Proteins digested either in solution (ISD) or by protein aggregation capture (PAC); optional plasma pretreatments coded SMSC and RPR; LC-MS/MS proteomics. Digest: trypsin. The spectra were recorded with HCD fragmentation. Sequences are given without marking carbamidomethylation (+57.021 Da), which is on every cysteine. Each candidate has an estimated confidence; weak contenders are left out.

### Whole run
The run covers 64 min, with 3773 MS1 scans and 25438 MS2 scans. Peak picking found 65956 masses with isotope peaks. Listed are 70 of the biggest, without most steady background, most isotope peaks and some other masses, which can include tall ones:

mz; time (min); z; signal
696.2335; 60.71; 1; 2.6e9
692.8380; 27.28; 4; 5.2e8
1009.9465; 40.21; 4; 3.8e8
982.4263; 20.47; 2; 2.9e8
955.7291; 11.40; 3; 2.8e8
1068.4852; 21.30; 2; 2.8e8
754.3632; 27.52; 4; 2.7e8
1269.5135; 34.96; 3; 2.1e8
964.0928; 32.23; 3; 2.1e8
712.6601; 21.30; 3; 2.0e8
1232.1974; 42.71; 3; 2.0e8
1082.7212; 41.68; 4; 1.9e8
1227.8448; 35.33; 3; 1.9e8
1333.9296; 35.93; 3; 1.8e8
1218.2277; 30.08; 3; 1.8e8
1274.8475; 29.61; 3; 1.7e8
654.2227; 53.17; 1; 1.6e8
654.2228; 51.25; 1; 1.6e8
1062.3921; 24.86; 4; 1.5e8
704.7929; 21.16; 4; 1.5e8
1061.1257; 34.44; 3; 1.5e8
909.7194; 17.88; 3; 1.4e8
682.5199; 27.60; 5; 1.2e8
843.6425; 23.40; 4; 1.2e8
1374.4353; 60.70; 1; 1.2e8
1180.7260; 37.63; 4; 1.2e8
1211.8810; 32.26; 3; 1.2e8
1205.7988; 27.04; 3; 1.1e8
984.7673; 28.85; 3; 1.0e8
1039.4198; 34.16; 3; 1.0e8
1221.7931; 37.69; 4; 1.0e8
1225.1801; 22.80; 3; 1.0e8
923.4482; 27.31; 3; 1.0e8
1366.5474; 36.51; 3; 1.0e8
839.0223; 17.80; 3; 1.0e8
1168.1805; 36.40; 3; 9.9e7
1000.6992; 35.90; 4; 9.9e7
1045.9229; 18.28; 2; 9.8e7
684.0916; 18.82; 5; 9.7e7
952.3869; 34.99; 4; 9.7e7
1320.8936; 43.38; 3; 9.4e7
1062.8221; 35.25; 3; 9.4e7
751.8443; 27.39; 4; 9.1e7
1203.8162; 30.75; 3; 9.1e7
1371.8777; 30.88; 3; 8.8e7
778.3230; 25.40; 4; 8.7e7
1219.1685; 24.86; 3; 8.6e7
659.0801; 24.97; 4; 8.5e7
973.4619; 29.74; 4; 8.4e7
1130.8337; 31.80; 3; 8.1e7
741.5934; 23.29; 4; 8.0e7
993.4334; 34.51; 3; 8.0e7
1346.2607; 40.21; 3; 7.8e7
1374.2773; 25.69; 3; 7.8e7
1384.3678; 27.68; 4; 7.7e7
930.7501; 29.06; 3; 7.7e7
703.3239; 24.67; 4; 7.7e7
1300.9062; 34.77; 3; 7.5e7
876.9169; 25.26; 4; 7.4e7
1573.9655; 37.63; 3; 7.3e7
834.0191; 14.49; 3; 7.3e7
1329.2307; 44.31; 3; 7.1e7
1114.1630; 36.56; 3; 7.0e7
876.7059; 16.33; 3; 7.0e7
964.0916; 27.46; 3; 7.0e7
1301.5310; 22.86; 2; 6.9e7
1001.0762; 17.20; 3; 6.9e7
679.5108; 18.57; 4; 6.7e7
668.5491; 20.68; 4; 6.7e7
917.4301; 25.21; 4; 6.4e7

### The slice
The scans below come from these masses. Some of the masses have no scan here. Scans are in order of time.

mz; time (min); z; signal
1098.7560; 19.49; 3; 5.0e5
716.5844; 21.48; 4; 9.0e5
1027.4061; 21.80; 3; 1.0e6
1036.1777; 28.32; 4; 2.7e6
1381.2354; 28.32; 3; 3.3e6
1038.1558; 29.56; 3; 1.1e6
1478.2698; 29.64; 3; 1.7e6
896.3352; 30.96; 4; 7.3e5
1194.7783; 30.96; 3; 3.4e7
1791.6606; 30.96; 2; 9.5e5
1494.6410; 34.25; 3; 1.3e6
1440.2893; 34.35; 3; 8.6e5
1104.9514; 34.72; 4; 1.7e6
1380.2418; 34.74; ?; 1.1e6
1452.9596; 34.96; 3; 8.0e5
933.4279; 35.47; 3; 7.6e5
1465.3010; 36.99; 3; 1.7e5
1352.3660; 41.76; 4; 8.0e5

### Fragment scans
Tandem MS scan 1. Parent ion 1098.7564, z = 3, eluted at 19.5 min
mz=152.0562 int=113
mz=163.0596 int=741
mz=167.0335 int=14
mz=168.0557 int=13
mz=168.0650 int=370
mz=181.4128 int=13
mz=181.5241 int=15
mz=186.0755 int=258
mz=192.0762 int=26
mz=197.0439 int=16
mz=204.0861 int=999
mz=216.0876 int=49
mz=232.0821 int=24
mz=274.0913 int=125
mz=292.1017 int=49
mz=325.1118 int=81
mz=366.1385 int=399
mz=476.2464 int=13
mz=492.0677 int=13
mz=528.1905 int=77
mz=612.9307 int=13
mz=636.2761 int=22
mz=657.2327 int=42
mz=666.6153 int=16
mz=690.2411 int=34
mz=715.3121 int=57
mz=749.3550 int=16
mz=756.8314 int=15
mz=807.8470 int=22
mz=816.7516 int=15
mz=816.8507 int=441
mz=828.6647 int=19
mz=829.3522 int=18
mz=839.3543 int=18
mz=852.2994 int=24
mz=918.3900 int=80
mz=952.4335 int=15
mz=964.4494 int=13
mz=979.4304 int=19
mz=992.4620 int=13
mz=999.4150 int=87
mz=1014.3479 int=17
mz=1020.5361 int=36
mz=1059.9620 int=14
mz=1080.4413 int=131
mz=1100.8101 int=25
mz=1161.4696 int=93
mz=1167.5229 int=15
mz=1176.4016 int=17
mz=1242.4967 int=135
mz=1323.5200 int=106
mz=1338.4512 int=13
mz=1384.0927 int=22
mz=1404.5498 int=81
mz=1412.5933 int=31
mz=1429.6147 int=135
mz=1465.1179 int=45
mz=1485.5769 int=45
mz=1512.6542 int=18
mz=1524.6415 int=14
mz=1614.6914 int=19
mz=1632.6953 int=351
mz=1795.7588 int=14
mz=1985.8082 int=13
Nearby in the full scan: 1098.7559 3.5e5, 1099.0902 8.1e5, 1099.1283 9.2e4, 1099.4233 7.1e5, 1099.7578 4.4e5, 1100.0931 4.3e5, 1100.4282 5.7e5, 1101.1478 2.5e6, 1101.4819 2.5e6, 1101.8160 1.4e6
Hits:
1) FGTCSQLCNNTK with an N-glycan of about 1865 Da, composition not settled (very likely, 90%)
Fragment assignments:
| m/z | ion |
|---|---|
| 168.0650 | HexNAc-2H2O |
| 186.0755 | HexNAc-H2O |
| 204.0861 | HexNAc |
| 366.1385 | HexHexNAc |
| 476.2464 | y4+ |
| 528.1905 | Hex2HexNAc |
| 636.2761 | y5+ |
| 666.6153 | Y3+++ |
| 715.3121 | Y0++ |
| 749.3550 | y6+ |
| 816.8507 | Y1++ |
| 918.3900 | Y2++ |
| 964.4494 | y8+ |
| 999.4150 | Y3++ |
| 1080.4413 | Y4++ |
| 1161.4696 | Y5++ |
| 1429.6147 | Y0+ |
| 1632.6953 | Y1+ |

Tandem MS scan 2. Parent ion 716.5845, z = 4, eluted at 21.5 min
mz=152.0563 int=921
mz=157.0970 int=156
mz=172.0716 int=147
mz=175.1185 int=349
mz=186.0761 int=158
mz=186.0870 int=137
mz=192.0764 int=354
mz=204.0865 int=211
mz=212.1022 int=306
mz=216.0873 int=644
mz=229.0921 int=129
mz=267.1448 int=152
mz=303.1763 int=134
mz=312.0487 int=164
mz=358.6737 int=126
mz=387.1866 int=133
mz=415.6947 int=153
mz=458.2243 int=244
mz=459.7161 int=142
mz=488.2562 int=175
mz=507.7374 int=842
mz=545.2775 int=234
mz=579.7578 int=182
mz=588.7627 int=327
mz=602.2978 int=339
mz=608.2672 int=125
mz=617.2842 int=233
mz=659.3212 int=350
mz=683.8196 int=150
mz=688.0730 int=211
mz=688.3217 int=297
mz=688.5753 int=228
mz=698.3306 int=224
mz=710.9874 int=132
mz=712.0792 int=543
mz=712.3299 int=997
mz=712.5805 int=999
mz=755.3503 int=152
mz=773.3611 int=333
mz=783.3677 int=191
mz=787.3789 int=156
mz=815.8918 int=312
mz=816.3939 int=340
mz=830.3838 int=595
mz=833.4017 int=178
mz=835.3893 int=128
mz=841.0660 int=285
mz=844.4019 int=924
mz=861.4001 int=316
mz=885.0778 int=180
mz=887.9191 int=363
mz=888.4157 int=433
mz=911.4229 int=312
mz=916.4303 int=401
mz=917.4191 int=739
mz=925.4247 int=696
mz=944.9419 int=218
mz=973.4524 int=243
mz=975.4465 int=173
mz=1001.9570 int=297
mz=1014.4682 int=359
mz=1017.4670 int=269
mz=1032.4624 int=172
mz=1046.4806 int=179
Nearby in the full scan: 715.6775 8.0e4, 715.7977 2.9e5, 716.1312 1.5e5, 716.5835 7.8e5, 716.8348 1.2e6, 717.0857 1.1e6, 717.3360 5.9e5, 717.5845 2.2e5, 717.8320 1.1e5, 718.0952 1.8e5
Hits:
1) GPPGPVGPP(ox)GSNGPVGEPGPEGP(ox)AGNDGTPGR (long shot, 15%)
2) GPPGPVGPPGSNGPVGEP(ox)GPEGP(ox)AGNDGTPGR (long shot, 15%)
Positional isomers that this scan does not fully resolve.
Fragment assignments for the leading candidate:
| m/z | ion |
|---|---|
| 175.1185 | y1+ |
| 358.6737 | y7++ |
| 387.1866 | y8++ |
| 507.7374 | y11++ |
| 602.2978 | y6+ |
| 698.3306 | y7-H2O+ |
| 712.0792 | prec-H2O++++ |
| 712.3299 | prec-NH3++++ |
| 712.5805 | prec-NH3++++ M+1 |
| 755.3503 | y8-H2O+ |
| 773.3611 | y8+ |
| 844.4019 | y9+ |
| 917.4191 | y20++ |
| 1014.4682 | y11+ |
| 1046.4806 | y23++ |

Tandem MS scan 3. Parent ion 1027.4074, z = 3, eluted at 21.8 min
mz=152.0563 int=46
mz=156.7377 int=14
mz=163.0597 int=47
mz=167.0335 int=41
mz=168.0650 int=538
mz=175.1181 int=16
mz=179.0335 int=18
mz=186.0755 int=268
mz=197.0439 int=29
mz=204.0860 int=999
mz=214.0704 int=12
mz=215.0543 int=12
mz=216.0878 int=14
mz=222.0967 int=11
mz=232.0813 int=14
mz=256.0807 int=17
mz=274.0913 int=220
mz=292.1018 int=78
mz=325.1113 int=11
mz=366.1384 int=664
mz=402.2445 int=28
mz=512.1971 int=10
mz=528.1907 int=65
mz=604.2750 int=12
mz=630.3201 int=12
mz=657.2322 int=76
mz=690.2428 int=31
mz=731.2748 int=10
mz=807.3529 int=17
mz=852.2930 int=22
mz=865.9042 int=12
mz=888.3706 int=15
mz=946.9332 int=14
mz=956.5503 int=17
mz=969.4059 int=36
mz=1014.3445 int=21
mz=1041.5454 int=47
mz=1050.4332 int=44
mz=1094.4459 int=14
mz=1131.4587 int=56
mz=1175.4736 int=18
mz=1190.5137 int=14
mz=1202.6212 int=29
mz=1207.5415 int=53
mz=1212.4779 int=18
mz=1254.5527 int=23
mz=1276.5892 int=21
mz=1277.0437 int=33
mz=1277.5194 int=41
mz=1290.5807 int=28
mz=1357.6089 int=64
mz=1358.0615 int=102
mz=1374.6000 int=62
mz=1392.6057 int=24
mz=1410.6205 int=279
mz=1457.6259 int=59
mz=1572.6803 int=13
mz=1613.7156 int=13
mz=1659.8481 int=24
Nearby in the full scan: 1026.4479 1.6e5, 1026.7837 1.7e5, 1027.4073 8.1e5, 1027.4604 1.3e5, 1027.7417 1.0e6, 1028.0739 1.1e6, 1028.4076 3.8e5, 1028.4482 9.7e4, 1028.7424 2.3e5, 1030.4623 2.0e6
Hits:
1) NNSNNFDLNR plus an N-glycan near 1873 Da; its composition is open (very likely, 90%)
Fragment assignments:
| m/z | ion |
|---|---|
| 168.0650 | HexNAc-2H2O |
| 175.1181 | y1+ |
| 186.0755 | HexNAc-H2O |
| 204.0860 | HexNAc |
| 274.0913 | NeuAc-H2O |
| 292.1018 | NeuAc |
| 366.1384 | HexHexNAc |
| 402.2445 | y3+ |
| 528.1907 | Hex2HexNAc |
| 604.2750 | Y0++ |
| 657.2322 | HexHexNAcNeuAc |
| 807.3529 | Y2++ |
| 888.3706 | Y3++ |
| 969.4059 | Y4++ |
| 1050.4332 | Y5++ |
| 1207.5415 | Y0+ |
| 1410.6205 | Y1+ |
| 1613.7156 | Y2+ |

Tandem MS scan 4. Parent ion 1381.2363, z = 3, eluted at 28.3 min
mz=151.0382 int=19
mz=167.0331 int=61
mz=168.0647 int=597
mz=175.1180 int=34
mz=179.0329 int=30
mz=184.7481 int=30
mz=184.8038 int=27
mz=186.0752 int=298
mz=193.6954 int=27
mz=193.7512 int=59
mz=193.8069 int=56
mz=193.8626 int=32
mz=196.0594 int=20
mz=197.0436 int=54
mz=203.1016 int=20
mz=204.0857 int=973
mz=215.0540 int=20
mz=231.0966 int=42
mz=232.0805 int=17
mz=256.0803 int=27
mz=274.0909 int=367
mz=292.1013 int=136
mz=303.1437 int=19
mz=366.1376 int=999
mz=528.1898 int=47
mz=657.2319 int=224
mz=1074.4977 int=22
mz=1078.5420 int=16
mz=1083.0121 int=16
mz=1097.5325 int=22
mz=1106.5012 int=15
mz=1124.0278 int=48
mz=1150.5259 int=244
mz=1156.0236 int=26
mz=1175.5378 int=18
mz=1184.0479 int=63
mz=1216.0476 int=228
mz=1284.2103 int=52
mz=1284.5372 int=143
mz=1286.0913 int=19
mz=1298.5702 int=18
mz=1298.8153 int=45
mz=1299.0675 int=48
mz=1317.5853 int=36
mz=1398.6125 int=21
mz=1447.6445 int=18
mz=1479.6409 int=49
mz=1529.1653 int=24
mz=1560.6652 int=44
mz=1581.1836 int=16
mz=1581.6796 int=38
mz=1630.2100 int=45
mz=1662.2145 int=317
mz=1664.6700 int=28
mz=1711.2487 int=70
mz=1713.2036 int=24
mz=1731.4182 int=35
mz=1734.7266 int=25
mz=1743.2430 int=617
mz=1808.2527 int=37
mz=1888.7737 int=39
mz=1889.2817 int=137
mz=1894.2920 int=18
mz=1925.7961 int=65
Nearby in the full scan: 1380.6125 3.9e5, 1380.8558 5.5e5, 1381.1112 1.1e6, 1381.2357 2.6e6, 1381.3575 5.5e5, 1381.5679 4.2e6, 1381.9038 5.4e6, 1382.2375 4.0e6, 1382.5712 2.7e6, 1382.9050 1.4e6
Hits: no reliable match

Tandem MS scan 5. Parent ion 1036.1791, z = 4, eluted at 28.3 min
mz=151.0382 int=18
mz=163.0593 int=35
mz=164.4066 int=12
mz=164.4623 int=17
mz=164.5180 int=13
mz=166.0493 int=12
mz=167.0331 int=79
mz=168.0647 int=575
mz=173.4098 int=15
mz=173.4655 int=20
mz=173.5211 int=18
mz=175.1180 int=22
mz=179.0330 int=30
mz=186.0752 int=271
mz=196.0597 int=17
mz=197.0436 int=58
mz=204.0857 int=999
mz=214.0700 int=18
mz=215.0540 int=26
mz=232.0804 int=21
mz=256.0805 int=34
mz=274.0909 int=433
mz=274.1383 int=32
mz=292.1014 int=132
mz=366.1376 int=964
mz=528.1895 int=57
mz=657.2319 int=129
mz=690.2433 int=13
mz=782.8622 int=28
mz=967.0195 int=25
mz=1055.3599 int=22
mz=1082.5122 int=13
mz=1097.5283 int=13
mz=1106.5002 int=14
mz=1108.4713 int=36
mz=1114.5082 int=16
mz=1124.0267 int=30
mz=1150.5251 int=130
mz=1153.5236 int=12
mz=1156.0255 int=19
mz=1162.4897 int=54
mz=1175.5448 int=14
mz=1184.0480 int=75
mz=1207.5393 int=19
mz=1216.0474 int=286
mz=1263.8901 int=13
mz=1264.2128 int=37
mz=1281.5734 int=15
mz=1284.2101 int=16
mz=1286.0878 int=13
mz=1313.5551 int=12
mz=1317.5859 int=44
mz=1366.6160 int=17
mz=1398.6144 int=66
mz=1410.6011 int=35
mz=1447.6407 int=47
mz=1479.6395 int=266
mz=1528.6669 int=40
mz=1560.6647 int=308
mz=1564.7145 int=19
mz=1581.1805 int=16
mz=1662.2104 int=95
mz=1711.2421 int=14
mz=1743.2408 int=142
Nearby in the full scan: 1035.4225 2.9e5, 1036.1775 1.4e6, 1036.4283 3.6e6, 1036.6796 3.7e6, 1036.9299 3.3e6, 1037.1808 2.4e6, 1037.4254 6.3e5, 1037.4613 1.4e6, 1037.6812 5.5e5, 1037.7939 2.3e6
Hits: none found

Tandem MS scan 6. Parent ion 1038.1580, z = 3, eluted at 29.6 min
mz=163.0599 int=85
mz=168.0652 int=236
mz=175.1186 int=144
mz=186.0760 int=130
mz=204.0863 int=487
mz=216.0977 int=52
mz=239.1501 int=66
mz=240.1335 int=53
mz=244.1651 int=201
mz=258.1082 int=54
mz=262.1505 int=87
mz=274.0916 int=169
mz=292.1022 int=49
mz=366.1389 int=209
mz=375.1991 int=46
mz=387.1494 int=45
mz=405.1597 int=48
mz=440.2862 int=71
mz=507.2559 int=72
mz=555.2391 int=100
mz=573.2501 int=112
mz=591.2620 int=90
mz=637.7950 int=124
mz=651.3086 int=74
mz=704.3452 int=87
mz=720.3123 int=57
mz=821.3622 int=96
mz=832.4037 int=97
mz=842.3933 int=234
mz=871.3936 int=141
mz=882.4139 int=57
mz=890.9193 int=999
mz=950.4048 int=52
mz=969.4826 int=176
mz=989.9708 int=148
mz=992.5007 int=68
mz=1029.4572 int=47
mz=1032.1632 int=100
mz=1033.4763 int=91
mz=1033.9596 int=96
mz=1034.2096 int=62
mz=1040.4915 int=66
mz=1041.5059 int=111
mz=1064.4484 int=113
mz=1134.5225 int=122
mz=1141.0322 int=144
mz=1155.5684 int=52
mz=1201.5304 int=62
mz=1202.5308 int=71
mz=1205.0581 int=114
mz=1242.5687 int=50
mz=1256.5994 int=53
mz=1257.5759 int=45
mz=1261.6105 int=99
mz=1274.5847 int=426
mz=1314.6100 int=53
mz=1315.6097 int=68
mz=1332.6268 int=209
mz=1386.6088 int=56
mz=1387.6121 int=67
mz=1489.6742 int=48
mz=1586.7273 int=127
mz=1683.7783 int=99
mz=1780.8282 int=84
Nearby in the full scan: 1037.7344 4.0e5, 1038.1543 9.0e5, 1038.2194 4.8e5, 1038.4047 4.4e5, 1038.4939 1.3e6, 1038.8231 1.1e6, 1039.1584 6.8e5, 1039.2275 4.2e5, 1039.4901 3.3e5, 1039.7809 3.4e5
Hits:
1) SSTESVIQSNTPTPPPSQPLNETAEEESR (near certain, 99%)
Fragment assignments:
| m/z | ion |
|---|---|
| 175.1186 | y1+ |
| 216.0977 | internal QS |
| 258.1082 | b3-H2O+ |
| 262.1505 | y2+ |
| 387.1494 | b4-H2O+ |
| 405.1597 | b4+ |
| 507.2559 | internal PPPSQ |
| 573.2501 | b6-H2O+ |
| 591.2620 | b6+ |
| 637.7950 | y11++ |
| 704.3452 | b7+ |
| 720.3123 | y6+ |
| 821.3622 | y7+ |
| 832.4037 | b8+ |
| 842.3933 | y15++ |
| 882.4139 | y16-NH3++ |
| 890.9193 | y16++ |
| 950.4048 | y8+ |
| 989.9708 | y18++ |
| 1033.4763 | b10+ |
| 1040.4915 | y19++ |
| 1064.4484 | y9+ |
| 1134.5225 | b11+ |
| 1141.0322 | y21++ |
| 1205.0581 | y22++ |
| 1261.6105 | y23++ |
| 1274.5847 | y11+ |
| 1314.6100 | b13-H2O+ |
| 1315.6097 | b13-NH3+ |
| 1332.6268 | b13+ |
| 1489.6742 | y13+ |
| 1586.7273 | y14+ |
| 1683.7783 | y15+ |
| 1780.8282 | y16+ |

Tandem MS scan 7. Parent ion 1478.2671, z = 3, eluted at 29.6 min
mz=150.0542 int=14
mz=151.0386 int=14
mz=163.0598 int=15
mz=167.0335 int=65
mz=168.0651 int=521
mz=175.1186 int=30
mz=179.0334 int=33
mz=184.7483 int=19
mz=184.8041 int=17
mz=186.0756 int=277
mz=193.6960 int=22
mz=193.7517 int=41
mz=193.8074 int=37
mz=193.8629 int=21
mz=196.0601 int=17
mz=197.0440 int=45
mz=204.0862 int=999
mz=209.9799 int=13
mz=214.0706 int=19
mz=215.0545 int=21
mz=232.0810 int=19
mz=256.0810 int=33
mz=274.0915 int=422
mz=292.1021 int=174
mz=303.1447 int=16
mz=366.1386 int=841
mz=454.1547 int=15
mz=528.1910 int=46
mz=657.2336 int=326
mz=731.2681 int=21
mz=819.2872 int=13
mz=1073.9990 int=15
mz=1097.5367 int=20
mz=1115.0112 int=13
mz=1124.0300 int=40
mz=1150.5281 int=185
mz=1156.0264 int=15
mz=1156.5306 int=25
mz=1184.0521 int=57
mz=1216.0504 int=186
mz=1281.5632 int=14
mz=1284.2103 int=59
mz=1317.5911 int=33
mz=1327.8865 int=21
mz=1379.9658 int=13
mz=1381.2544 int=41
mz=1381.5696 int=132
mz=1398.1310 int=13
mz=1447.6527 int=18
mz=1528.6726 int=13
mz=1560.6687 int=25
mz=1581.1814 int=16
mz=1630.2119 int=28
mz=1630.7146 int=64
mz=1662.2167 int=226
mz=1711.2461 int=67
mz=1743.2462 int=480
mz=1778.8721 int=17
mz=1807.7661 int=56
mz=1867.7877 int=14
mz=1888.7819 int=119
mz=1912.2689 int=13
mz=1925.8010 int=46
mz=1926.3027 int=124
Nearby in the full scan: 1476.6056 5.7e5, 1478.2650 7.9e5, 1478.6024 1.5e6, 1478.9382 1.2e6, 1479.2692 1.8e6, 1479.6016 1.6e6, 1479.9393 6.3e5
Hits: unassigned

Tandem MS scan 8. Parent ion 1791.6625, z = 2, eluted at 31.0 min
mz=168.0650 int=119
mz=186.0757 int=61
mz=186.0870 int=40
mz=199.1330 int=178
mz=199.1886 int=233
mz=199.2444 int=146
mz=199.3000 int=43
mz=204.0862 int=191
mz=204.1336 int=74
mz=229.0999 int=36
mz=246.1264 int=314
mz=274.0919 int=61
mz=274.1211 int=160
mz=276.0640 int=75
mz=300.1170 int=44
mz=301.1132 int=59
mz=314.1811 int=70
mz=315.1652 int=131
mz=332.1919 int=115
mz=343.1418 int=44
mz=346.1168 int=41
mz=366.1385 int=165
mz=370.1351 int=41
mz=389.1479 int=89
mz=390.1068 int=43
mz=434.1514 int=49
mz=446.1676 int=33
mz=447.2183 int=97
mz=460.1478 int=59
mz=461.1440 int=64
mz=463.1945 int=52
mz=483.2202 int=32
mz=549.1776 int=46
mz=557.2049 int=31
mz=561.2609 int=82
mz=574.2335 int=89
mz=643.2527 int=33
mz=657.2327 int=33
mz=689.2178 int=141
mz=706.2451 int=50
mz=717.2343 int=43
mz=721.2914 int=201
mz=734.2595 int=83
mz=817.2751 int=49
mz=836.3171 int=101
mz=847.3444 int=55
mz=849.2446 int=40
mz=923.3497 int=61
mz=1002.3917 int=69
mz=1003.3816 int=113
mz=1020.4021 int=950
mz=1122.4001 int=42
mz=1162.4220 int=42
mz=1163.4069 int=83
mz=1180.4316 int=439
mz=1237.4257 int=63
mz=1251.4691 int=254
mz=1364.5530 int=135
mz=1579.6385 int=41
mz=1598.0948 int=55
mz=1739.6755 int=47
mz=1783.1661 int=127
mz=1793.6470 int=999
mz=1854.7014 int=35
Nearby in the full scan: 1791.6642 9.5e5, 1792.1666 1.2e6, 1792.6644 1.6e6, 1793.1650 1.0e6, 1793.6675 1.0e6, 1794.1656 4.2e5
Hits:
1) CIDGQCICDDGFTGEDCSQLACPSDCNDQGK (near certain, 99%)
Fragment assignments:
| m/z | ion |
|---|---|
| 186.0870 | internal GQ |
| 204.1336 | y2+ |
| 246.1264 | a2+ |
| 274.1211 | b2+ |
| 276.0640 | internal CD |
| 300.1170 | internal PSD |
| 301.1132 | internal DGQ |
| 314.1811 | y3-H2O+ |
| 315.1652 | y3-NH3+ |
| 332.1919 | y3+ |
| 346.1168 | internal GQC |
| 389.1479 | b3+ |
| 390.1068 | internal DCN |
| 434.1514 | internal CIC |
| 446.1676 | b4+ |
| 447.2183 | y4+ |
| 460.1478 | internal CPSD |
| 461.1440 | internal DGQC |
| 549.1776 | internal CICD |
| 557.2049 | b5-NH3+ |
| 561.2609 | y5+ |
| 689.2178 | internal PSDCND |
| 717.2343 | b6-NH3+ |
| 721.2914 | y6+ |
| 734.2595 | b6+ |
| 836.3171 | y7+ |
| 847.3444 | b7+ |
| 923.3497 | y8+ |
| 1002.3917 | y9-H2O+ |
| 1003.3816 | y9-NH3+ |
| 1020.4021 | y9+ |
| 1122.4001 | b9+ |
| 1162.4220 | y10-H2O+ |
| 1163.4069 | y10-NH3+ |
| 1180.4316 | y10+ |
| 1237.4257 | b10+ |
| 1251.4691 | y11+ |
| 1364.5530 | y12+ |
| 1579.6385 | y14+ |
| 1739.6755 | y15+ |
| 1854.7014 | y16+ |

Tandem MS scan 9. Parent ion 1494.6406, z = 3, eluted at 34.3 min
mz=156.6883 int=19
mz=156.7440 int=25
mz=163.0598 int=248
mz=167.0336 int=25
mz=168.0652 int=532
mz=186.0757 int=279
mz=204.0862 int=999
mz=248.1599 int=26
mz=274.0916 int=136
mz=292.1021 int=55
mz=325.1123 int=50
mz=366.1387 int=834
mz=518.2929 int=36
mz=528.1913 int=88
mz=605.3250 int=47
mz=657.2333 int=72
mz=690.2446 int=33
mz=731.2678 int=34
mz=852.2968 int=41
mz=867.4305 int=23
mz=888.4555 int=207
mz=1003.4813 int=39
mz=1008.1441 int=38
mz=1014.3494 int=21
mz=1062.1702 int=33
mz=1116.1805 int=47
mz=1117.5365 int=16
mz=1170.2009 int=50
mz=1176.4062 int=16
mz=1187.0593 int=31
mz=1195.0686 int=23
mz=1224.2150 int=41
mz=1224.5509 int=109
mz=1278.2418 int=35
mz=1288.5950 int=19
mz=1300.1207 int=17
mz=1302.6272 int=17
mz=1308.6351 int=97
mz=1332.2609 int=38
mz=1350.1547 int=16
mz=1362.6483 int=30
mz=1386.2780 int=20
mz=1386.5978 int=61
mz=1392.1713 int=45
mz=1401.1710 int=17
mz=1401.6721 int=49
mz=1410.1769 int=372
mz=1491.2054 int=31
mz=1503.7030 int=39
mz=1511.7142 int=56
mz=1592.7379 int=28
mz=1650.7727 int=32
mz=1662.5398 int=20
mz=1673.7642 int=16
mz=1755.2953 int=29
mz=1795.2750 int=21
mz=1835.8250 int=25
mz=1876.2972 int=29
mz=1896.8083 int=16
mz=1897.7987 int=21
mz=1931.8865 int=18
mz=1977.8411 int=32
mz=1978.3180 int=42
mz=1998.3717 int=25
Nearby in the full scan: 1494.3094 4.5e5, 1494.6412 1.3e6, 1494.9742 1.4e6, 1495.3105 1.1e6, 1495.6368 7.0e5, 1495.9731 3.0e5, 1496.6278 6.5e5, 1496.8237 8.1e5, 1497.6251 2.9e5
Hits:
1) NISSHTNIVFSNGELDPWSGGGVTK, glycosylated (about 1865 Da of glycan, composition uncertain), taking the precursor as the M+1 isotope peak (very likely, 90%)
Fragment assignments:
| m/z | ion |
|---|---|
| 168.0652 | HexNAc-2H2O |
| 186.0757 | HexNAc-H2O |
| 204.0862 | HexNAc |
| 248.1599 | y2+ |
| 366.1387 | HexHexNAc |
| 518.2929 | y6+ |
| 528.1913 | Hex2HexNAc |
| 605.3250 | y7+ |
| 867.4305 | b8+ |
| 888.4555 | y9+ |
| 1003.4813 | y10+ |
| 1008.1441 | Y2+++ |
| 1062.1702 | Y3+++ |
| 1116.1805 | Y4+++ |
| 1170.2009 | Y5+++ |
| 1195.0686 | y23++ |
| 1302.6272 | y13+ |
| 1308.6351 | Y0++ |
| 1410.1769 | Y1++ |
| 1503.7030 | y15+ |
| 1511.7142 | Y2++ |
| 1592.7379 | Y3++ |
| 1650.7727 | y16+ |
| 1673.7642 | Y4++ |

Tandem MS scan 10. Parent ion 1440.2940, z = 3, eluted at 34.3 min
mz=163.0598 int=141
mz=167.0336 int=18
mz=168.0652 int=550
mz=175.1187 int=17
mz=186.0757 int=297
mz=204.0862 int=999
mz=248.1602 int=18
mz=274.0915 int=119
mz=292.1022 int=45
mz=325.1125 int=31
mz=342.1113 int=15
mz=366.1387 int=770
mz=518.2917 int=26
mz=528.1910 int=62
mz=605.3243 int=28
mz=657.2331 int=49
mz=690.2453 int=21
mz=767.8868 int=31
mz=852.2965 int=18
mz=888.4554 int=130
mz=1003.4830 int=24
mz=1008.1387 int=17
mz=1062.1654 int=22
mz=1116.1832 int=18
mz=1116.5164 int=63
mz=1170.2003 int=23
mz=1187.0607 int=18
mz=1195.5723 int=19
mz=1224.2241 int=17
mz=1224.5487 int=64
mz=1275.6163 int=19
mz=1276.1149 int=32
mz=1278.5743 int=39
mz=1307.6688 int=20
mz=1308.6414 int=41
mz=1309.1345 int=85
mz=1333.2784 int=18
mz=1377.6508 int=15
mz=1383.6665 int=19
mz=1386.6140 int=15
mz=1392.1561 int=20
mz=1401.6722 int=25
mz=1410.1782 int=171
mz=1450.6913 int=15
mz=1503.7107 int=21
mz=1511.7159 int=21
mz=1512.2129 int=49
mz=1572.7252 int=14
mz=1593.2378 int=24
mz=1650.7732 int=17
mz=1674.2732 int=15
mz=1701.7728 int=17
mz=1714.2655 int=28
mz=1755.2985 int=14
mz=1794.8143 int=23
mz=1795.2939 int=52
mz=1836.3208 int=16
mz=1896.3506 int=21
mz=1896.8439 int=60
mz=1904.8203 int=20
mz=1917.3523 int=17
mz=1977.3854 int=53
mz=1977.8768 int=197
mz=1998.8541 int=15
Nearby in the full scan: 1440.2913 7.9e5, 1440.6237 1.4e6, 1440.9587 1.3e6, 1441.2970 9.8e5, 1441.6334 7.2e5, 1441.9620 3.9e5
Hits:
1) NISSHTNIVFSNGELDPWSGGGVTK, glycosylated (about 1703 Da of glycan, composition uncertain) (very likely, 90%)
Fragment assignments:
| m/z | ion |
|---|---|
| 168.0652 | HexNAc-2H2O |
| 186.0757 | HexNAc-H2O |
| 204.0862 | HexNAc |
| 248.1602 | y2+ |
| 366.1387 | HexHexNAc |
| 518.2917 | y6+ |
| 528.1910 | Hex2HexNAc |
| 605.3243 | y7+ |
| 888.4554 | y9+ |
| 1003.4830 | y10+ |
| 1008.1387 | Y2+++ |
| 1062.1654 | Y3+++ |
| 1116.1832 | Y4+++ |
| 1116.5164 | Y4+++ M+1 |
| 1170.2003 | Y5+++ |
| 1308.6414 | Y0++ |
| 1309.1345 | Y0++ M+1 |
| 1410.1782 | Y1++ |
| 1503.7107 | y15+ |
| 1511.7159 | Y2++ |
| 1512.2129 | Y2++ M+1 |
| 1650.7732 | y16+ |

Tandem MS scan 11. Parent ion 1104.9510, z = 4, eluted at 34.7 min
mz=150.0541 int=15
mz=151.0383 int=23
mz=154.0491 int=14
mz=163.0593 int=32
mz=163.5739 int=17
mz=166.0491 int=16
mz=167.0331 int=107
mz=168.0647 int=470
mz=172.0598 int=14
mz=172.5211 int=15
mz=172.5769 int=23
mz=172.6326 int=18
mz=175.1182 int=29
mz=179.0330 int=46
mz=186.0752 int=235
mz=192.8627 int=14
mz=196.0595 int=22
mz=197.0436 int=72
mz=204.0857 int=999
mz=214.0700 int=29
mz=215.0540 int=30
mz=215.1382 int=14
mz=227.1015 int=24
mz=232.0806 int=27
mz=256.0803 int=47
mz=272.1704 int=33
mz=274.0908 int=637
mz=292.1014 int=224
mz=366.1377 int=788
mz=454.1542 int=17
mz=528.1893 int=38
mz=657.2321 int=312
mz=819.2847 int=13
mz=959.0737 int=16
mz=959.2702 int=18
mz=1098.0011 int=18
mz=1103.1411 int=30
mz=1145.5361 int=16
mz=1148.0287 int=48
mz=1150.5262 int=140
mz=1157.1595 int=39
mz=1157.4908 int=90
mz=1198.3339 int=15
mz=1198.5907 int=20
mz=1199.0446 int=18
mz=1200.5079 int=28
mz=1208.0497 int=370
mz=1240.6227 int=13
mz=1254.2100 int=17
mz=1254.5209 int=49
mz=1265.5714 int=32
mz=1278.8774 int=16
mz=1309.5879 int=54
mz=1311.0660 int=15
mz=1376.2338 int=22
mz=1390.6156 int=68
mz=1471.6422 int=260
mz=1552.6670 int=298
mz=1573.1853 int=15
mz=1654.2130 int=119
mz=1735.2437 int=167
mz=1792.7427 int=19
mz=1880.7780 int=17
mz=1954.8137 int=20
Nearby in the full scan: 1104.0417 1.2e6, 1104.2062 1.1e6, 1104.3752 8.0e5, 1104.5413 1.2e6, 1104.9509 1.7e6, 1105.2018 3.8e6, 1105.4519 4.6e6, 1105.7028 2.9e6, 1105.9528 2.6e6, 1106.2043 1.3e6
Hits: unassigned

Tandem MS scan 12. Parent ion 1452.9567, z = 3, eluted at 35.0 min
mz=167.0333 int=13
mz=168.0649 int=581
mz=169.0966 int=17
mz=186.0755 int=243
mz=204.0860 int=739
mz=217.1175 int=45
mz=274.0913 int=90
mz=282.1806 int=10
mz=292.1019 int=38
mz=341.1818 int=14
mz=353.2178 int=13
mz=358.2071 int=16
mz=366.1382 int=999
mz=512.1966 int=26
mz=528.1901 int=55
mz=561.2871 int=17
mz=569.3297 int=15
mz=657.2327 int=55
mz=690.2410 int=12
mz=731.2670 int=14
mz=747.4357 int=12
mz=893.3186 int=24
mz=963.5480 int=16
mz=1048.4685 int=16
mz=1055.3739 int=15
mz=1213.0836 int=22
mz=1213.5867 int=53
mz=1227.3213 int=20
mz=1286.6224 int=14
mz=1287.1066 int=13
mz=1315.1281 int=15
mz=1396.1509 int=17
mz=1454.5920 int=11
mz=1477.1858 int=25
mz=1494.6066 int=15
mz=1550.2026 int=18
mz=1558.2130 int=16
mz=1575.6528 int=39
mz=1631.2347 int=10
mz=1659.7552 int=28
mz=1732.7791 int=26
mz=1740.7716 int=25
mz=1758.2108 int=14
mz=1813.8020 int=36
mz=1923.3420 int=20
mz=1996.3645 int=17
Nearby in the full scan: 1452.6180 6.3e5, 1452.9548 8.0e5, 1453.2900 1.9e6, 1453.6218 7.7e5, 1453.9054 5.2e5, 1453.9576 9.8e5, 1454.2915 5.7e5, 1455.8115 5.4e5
Hits: no confident match

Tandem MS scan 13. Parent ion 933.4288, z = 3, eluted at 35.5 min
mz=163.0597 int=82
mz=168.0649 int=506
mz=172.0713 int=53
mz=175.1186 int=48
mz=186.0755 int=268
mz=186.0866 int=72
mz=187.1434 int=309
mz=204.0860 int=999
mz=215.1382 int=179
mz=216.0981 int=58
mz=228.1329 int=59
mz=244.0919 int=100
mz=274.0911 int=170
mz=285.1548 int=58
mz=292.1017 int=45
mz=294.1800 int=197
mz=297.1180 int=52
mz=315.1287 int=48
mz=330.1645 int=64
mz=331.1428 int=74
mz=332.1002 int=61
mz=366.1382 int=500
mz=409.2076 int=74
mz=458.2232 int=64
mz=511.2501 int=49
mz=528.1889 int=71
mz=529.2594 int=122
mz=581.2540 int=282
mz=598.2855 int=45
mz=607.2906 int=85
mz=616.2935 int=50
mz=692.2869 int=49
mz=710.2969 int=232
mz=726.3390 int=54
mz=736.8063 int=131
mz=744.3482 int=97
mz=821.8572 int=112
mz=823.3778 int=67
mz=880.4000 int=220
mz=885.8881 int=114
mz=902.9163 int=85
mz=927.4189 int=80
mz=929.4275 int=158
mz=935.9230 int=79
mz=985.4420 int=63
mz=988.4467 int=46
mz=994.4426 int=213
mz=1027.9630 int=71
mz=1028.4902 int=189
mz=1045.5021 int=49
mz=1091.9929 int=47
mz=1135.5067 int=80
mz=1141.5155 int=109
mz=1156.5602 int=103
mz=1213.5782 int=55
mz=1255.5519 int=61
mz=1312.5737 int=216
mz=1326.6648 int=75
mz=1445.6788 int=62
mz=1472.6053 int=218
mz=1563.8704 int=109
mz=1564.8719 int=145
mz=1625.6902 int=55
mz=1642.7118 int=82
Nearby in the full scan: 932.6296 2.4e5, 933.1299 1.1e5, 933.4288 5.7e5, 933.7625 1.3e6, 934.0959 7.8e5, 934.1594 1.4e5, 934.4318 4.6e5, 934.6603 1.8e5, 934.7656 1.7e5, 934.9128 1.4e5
Hits:
1) TLDQASQGQVQGLCGNFNGLEGDDFK (near certain, 99%)
Fragment assignments:
| m/z | ion |
|---|---|
| 172.0713 | internal GN |
| 186.0866 | internal QG |
| 187.1434 | a2+ |
| 215.1382 | b2+ |
| 216.0981 | internal SQ |
| 228.1329 | internal QV |
| 244.0919 | internal DQ |
| 285.1548 | internal GQV |
| 294.1800 | y2+ |
| 315.1287 | internal DQA |
| 330.1645 | b3+ |
| 331.1428 | internal GLC |
| 332.1002 | internal CGN |
| 409.2076 | y3+ |
| 458.2232 | b4+ |
| 511.2501 | b5-H2O+ |
| 529.2594 | b5+ |
| 581.2540 | y5+ |
| 598.2855 | b6-H2O+ |
| 616.2935 | b6+ |
| 692.2869 | y6-H2O+ |
| 710.2969 | y6+ |
| 726.3390 | b7-H2O+ |
| 736.8063 | y13++ |
| 744.3482 | b7+ |
| 821.8572 | y15++ |
| 823.3778 | y7+ |
| 880.4000 | y8+ |
| 885.8881 | y16++ |
| 927.4189 | prec-H2O+++ |
| 929.4275 | b9+ |
| 994.4426 | y9+ |
| 1027.9630 | y19++ |
| 1028.4902 | b10+ |
| 1091.9929 | y20++ |
| 1135.5067 | y21++ |
| 1141.5155 | y10+ |
| 1156.5602 | b11+ |
| 1213.5782 | b12+ |
| 1255.5519 | y11+ |
| 1312.5737 | y12+ |
| 1326.6648 | b13+ |
| 1472.6053 | y13+ |
| 1625.6902 | y15-NH3+ |
| 1642.7118 | y15+ |

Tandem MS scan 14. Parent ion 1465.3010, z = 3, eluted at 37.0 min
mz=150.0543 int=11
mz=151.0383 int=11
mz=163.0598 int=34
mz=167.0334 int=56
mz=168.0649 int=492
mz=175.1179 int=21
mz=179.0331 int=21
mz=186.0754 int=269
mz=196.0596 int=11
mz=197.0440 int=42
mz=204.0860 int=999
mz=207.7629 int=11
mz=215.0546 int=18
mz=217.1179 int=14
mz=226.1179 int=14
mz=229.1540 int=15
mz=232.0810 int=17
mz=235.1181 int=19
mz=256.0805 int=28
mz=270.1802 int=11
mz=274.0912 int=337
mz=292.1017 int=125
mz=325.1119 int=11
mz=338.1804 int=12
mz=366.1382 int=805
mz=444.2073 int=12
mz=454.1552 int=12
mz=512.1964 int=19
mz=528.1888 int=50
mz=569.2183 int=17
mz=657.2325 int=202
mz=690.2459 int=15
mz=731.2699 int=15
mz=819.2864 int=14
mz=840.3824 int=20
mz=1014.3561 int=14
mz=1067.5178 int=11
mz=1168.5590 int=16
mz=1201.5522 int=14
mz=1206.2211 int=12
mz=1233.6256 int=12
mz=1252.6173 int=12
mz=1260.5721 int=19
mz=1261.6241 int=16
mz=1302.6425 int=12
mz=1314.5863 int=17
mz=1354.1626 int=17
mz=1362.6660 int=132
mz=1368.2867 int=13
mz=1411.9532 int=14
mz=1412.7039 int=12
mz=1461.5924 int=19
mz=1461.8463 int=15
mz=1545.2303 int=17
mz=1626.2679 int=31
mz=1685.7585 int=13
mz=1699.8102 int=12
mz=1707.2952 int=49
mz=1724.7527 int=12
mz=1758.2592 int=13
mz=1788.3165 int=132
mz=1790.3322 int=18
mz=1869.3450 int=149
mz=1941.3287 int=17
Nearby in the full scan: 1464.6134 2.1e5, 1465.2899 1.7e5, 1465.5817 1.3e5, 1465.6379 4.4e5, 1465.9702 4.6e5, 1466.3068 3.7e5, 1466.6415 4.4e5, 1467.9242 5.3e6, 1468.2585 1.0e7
Hits:
1) GLVMNYPHITNLTNLGQSTEYR, glycosylated (about 1873 Da of glycan, composition uncertain) (very likely, 90%)
Fragment assignments:
| m/z | ion |
|---|---|
| 168.0649 | HexNAc-2H2O |
| 175.1179 | y1+ |
| 186.0754 | HexNAc-H2O |
| 204.0860 | HexNAc |
| 235.1181 | internal PH |
| 270.1802 | b3+ |
| 274.0912 | NeuAc-H2O |
| 292.1017 | NeuAc |
| 338.1804 | y2+ |
| 366.1382 | HexHexNAc |
| 528.1888 | Hex2HexNAc |
| 657.2325 | HexHexNAcNeuAc |
| 840.3824 | y7+ |
| 1067.5178 | y9+ |
| 1168.5590 | y10+ |
| 1362.6660 | Y1++ |
| 1545.2303 | Y3++ |
| 1626.2679 | Y4++ |
| 1707.2952 | Y5++ |

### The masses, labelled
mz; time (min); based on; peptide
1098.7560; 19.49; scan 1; FGTCSQLCNNTK carrying about 1865 Da of N-glycan of unsettled composition
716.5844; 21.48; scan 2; GPPGPVGPP(ox)GSNGPVGEPGPEGP(ox)AGNDGTPGR (only a guess)
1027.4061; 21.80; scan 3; NNSNNFDLNR plus an N-glycan near 1873 Da; its composition is open
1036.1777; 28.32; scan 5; not assigned
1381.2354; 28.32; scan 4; not assigned
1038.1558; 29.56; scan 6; SSTESVIQSNTPTPPPSQPLNETAEEESR
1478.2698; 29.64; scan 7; not assigned
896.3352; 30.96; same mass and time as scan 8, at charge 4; CIDGQCICDDGFTGEDCSQLACPSDCNDQGK
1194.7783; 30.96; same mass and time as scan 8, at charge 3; CIDGQCICDDGFTGEDCSQLACPSDCNDQGK
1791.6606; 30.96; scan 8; CIDGQCICDDGFTGEDCSQLACPSDCNDQGK
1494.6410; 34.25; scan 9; NISSHTNIVFSNGELDPWSGGGVTK, glycosylated (about 1865 Da of glycan, composition uncertain), taking the precursor as the M+1 isotope peak
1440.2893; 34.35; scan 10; NISSHTNIVFSNGELDPWSGGGVTK carrying about 1703 Da of N-glycan of unsettled composition
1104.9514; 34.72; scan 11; not assigned
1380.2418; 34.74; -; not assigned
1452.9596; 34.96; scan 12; not assigned
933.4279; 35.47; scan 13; TLDQASQGQVQGLCGNFNGLEGDDFK
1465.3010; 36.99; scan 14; GLVMNYPHITNLTNLGQSTEYR with an N-glycan of about 1873 Da, composition not settled
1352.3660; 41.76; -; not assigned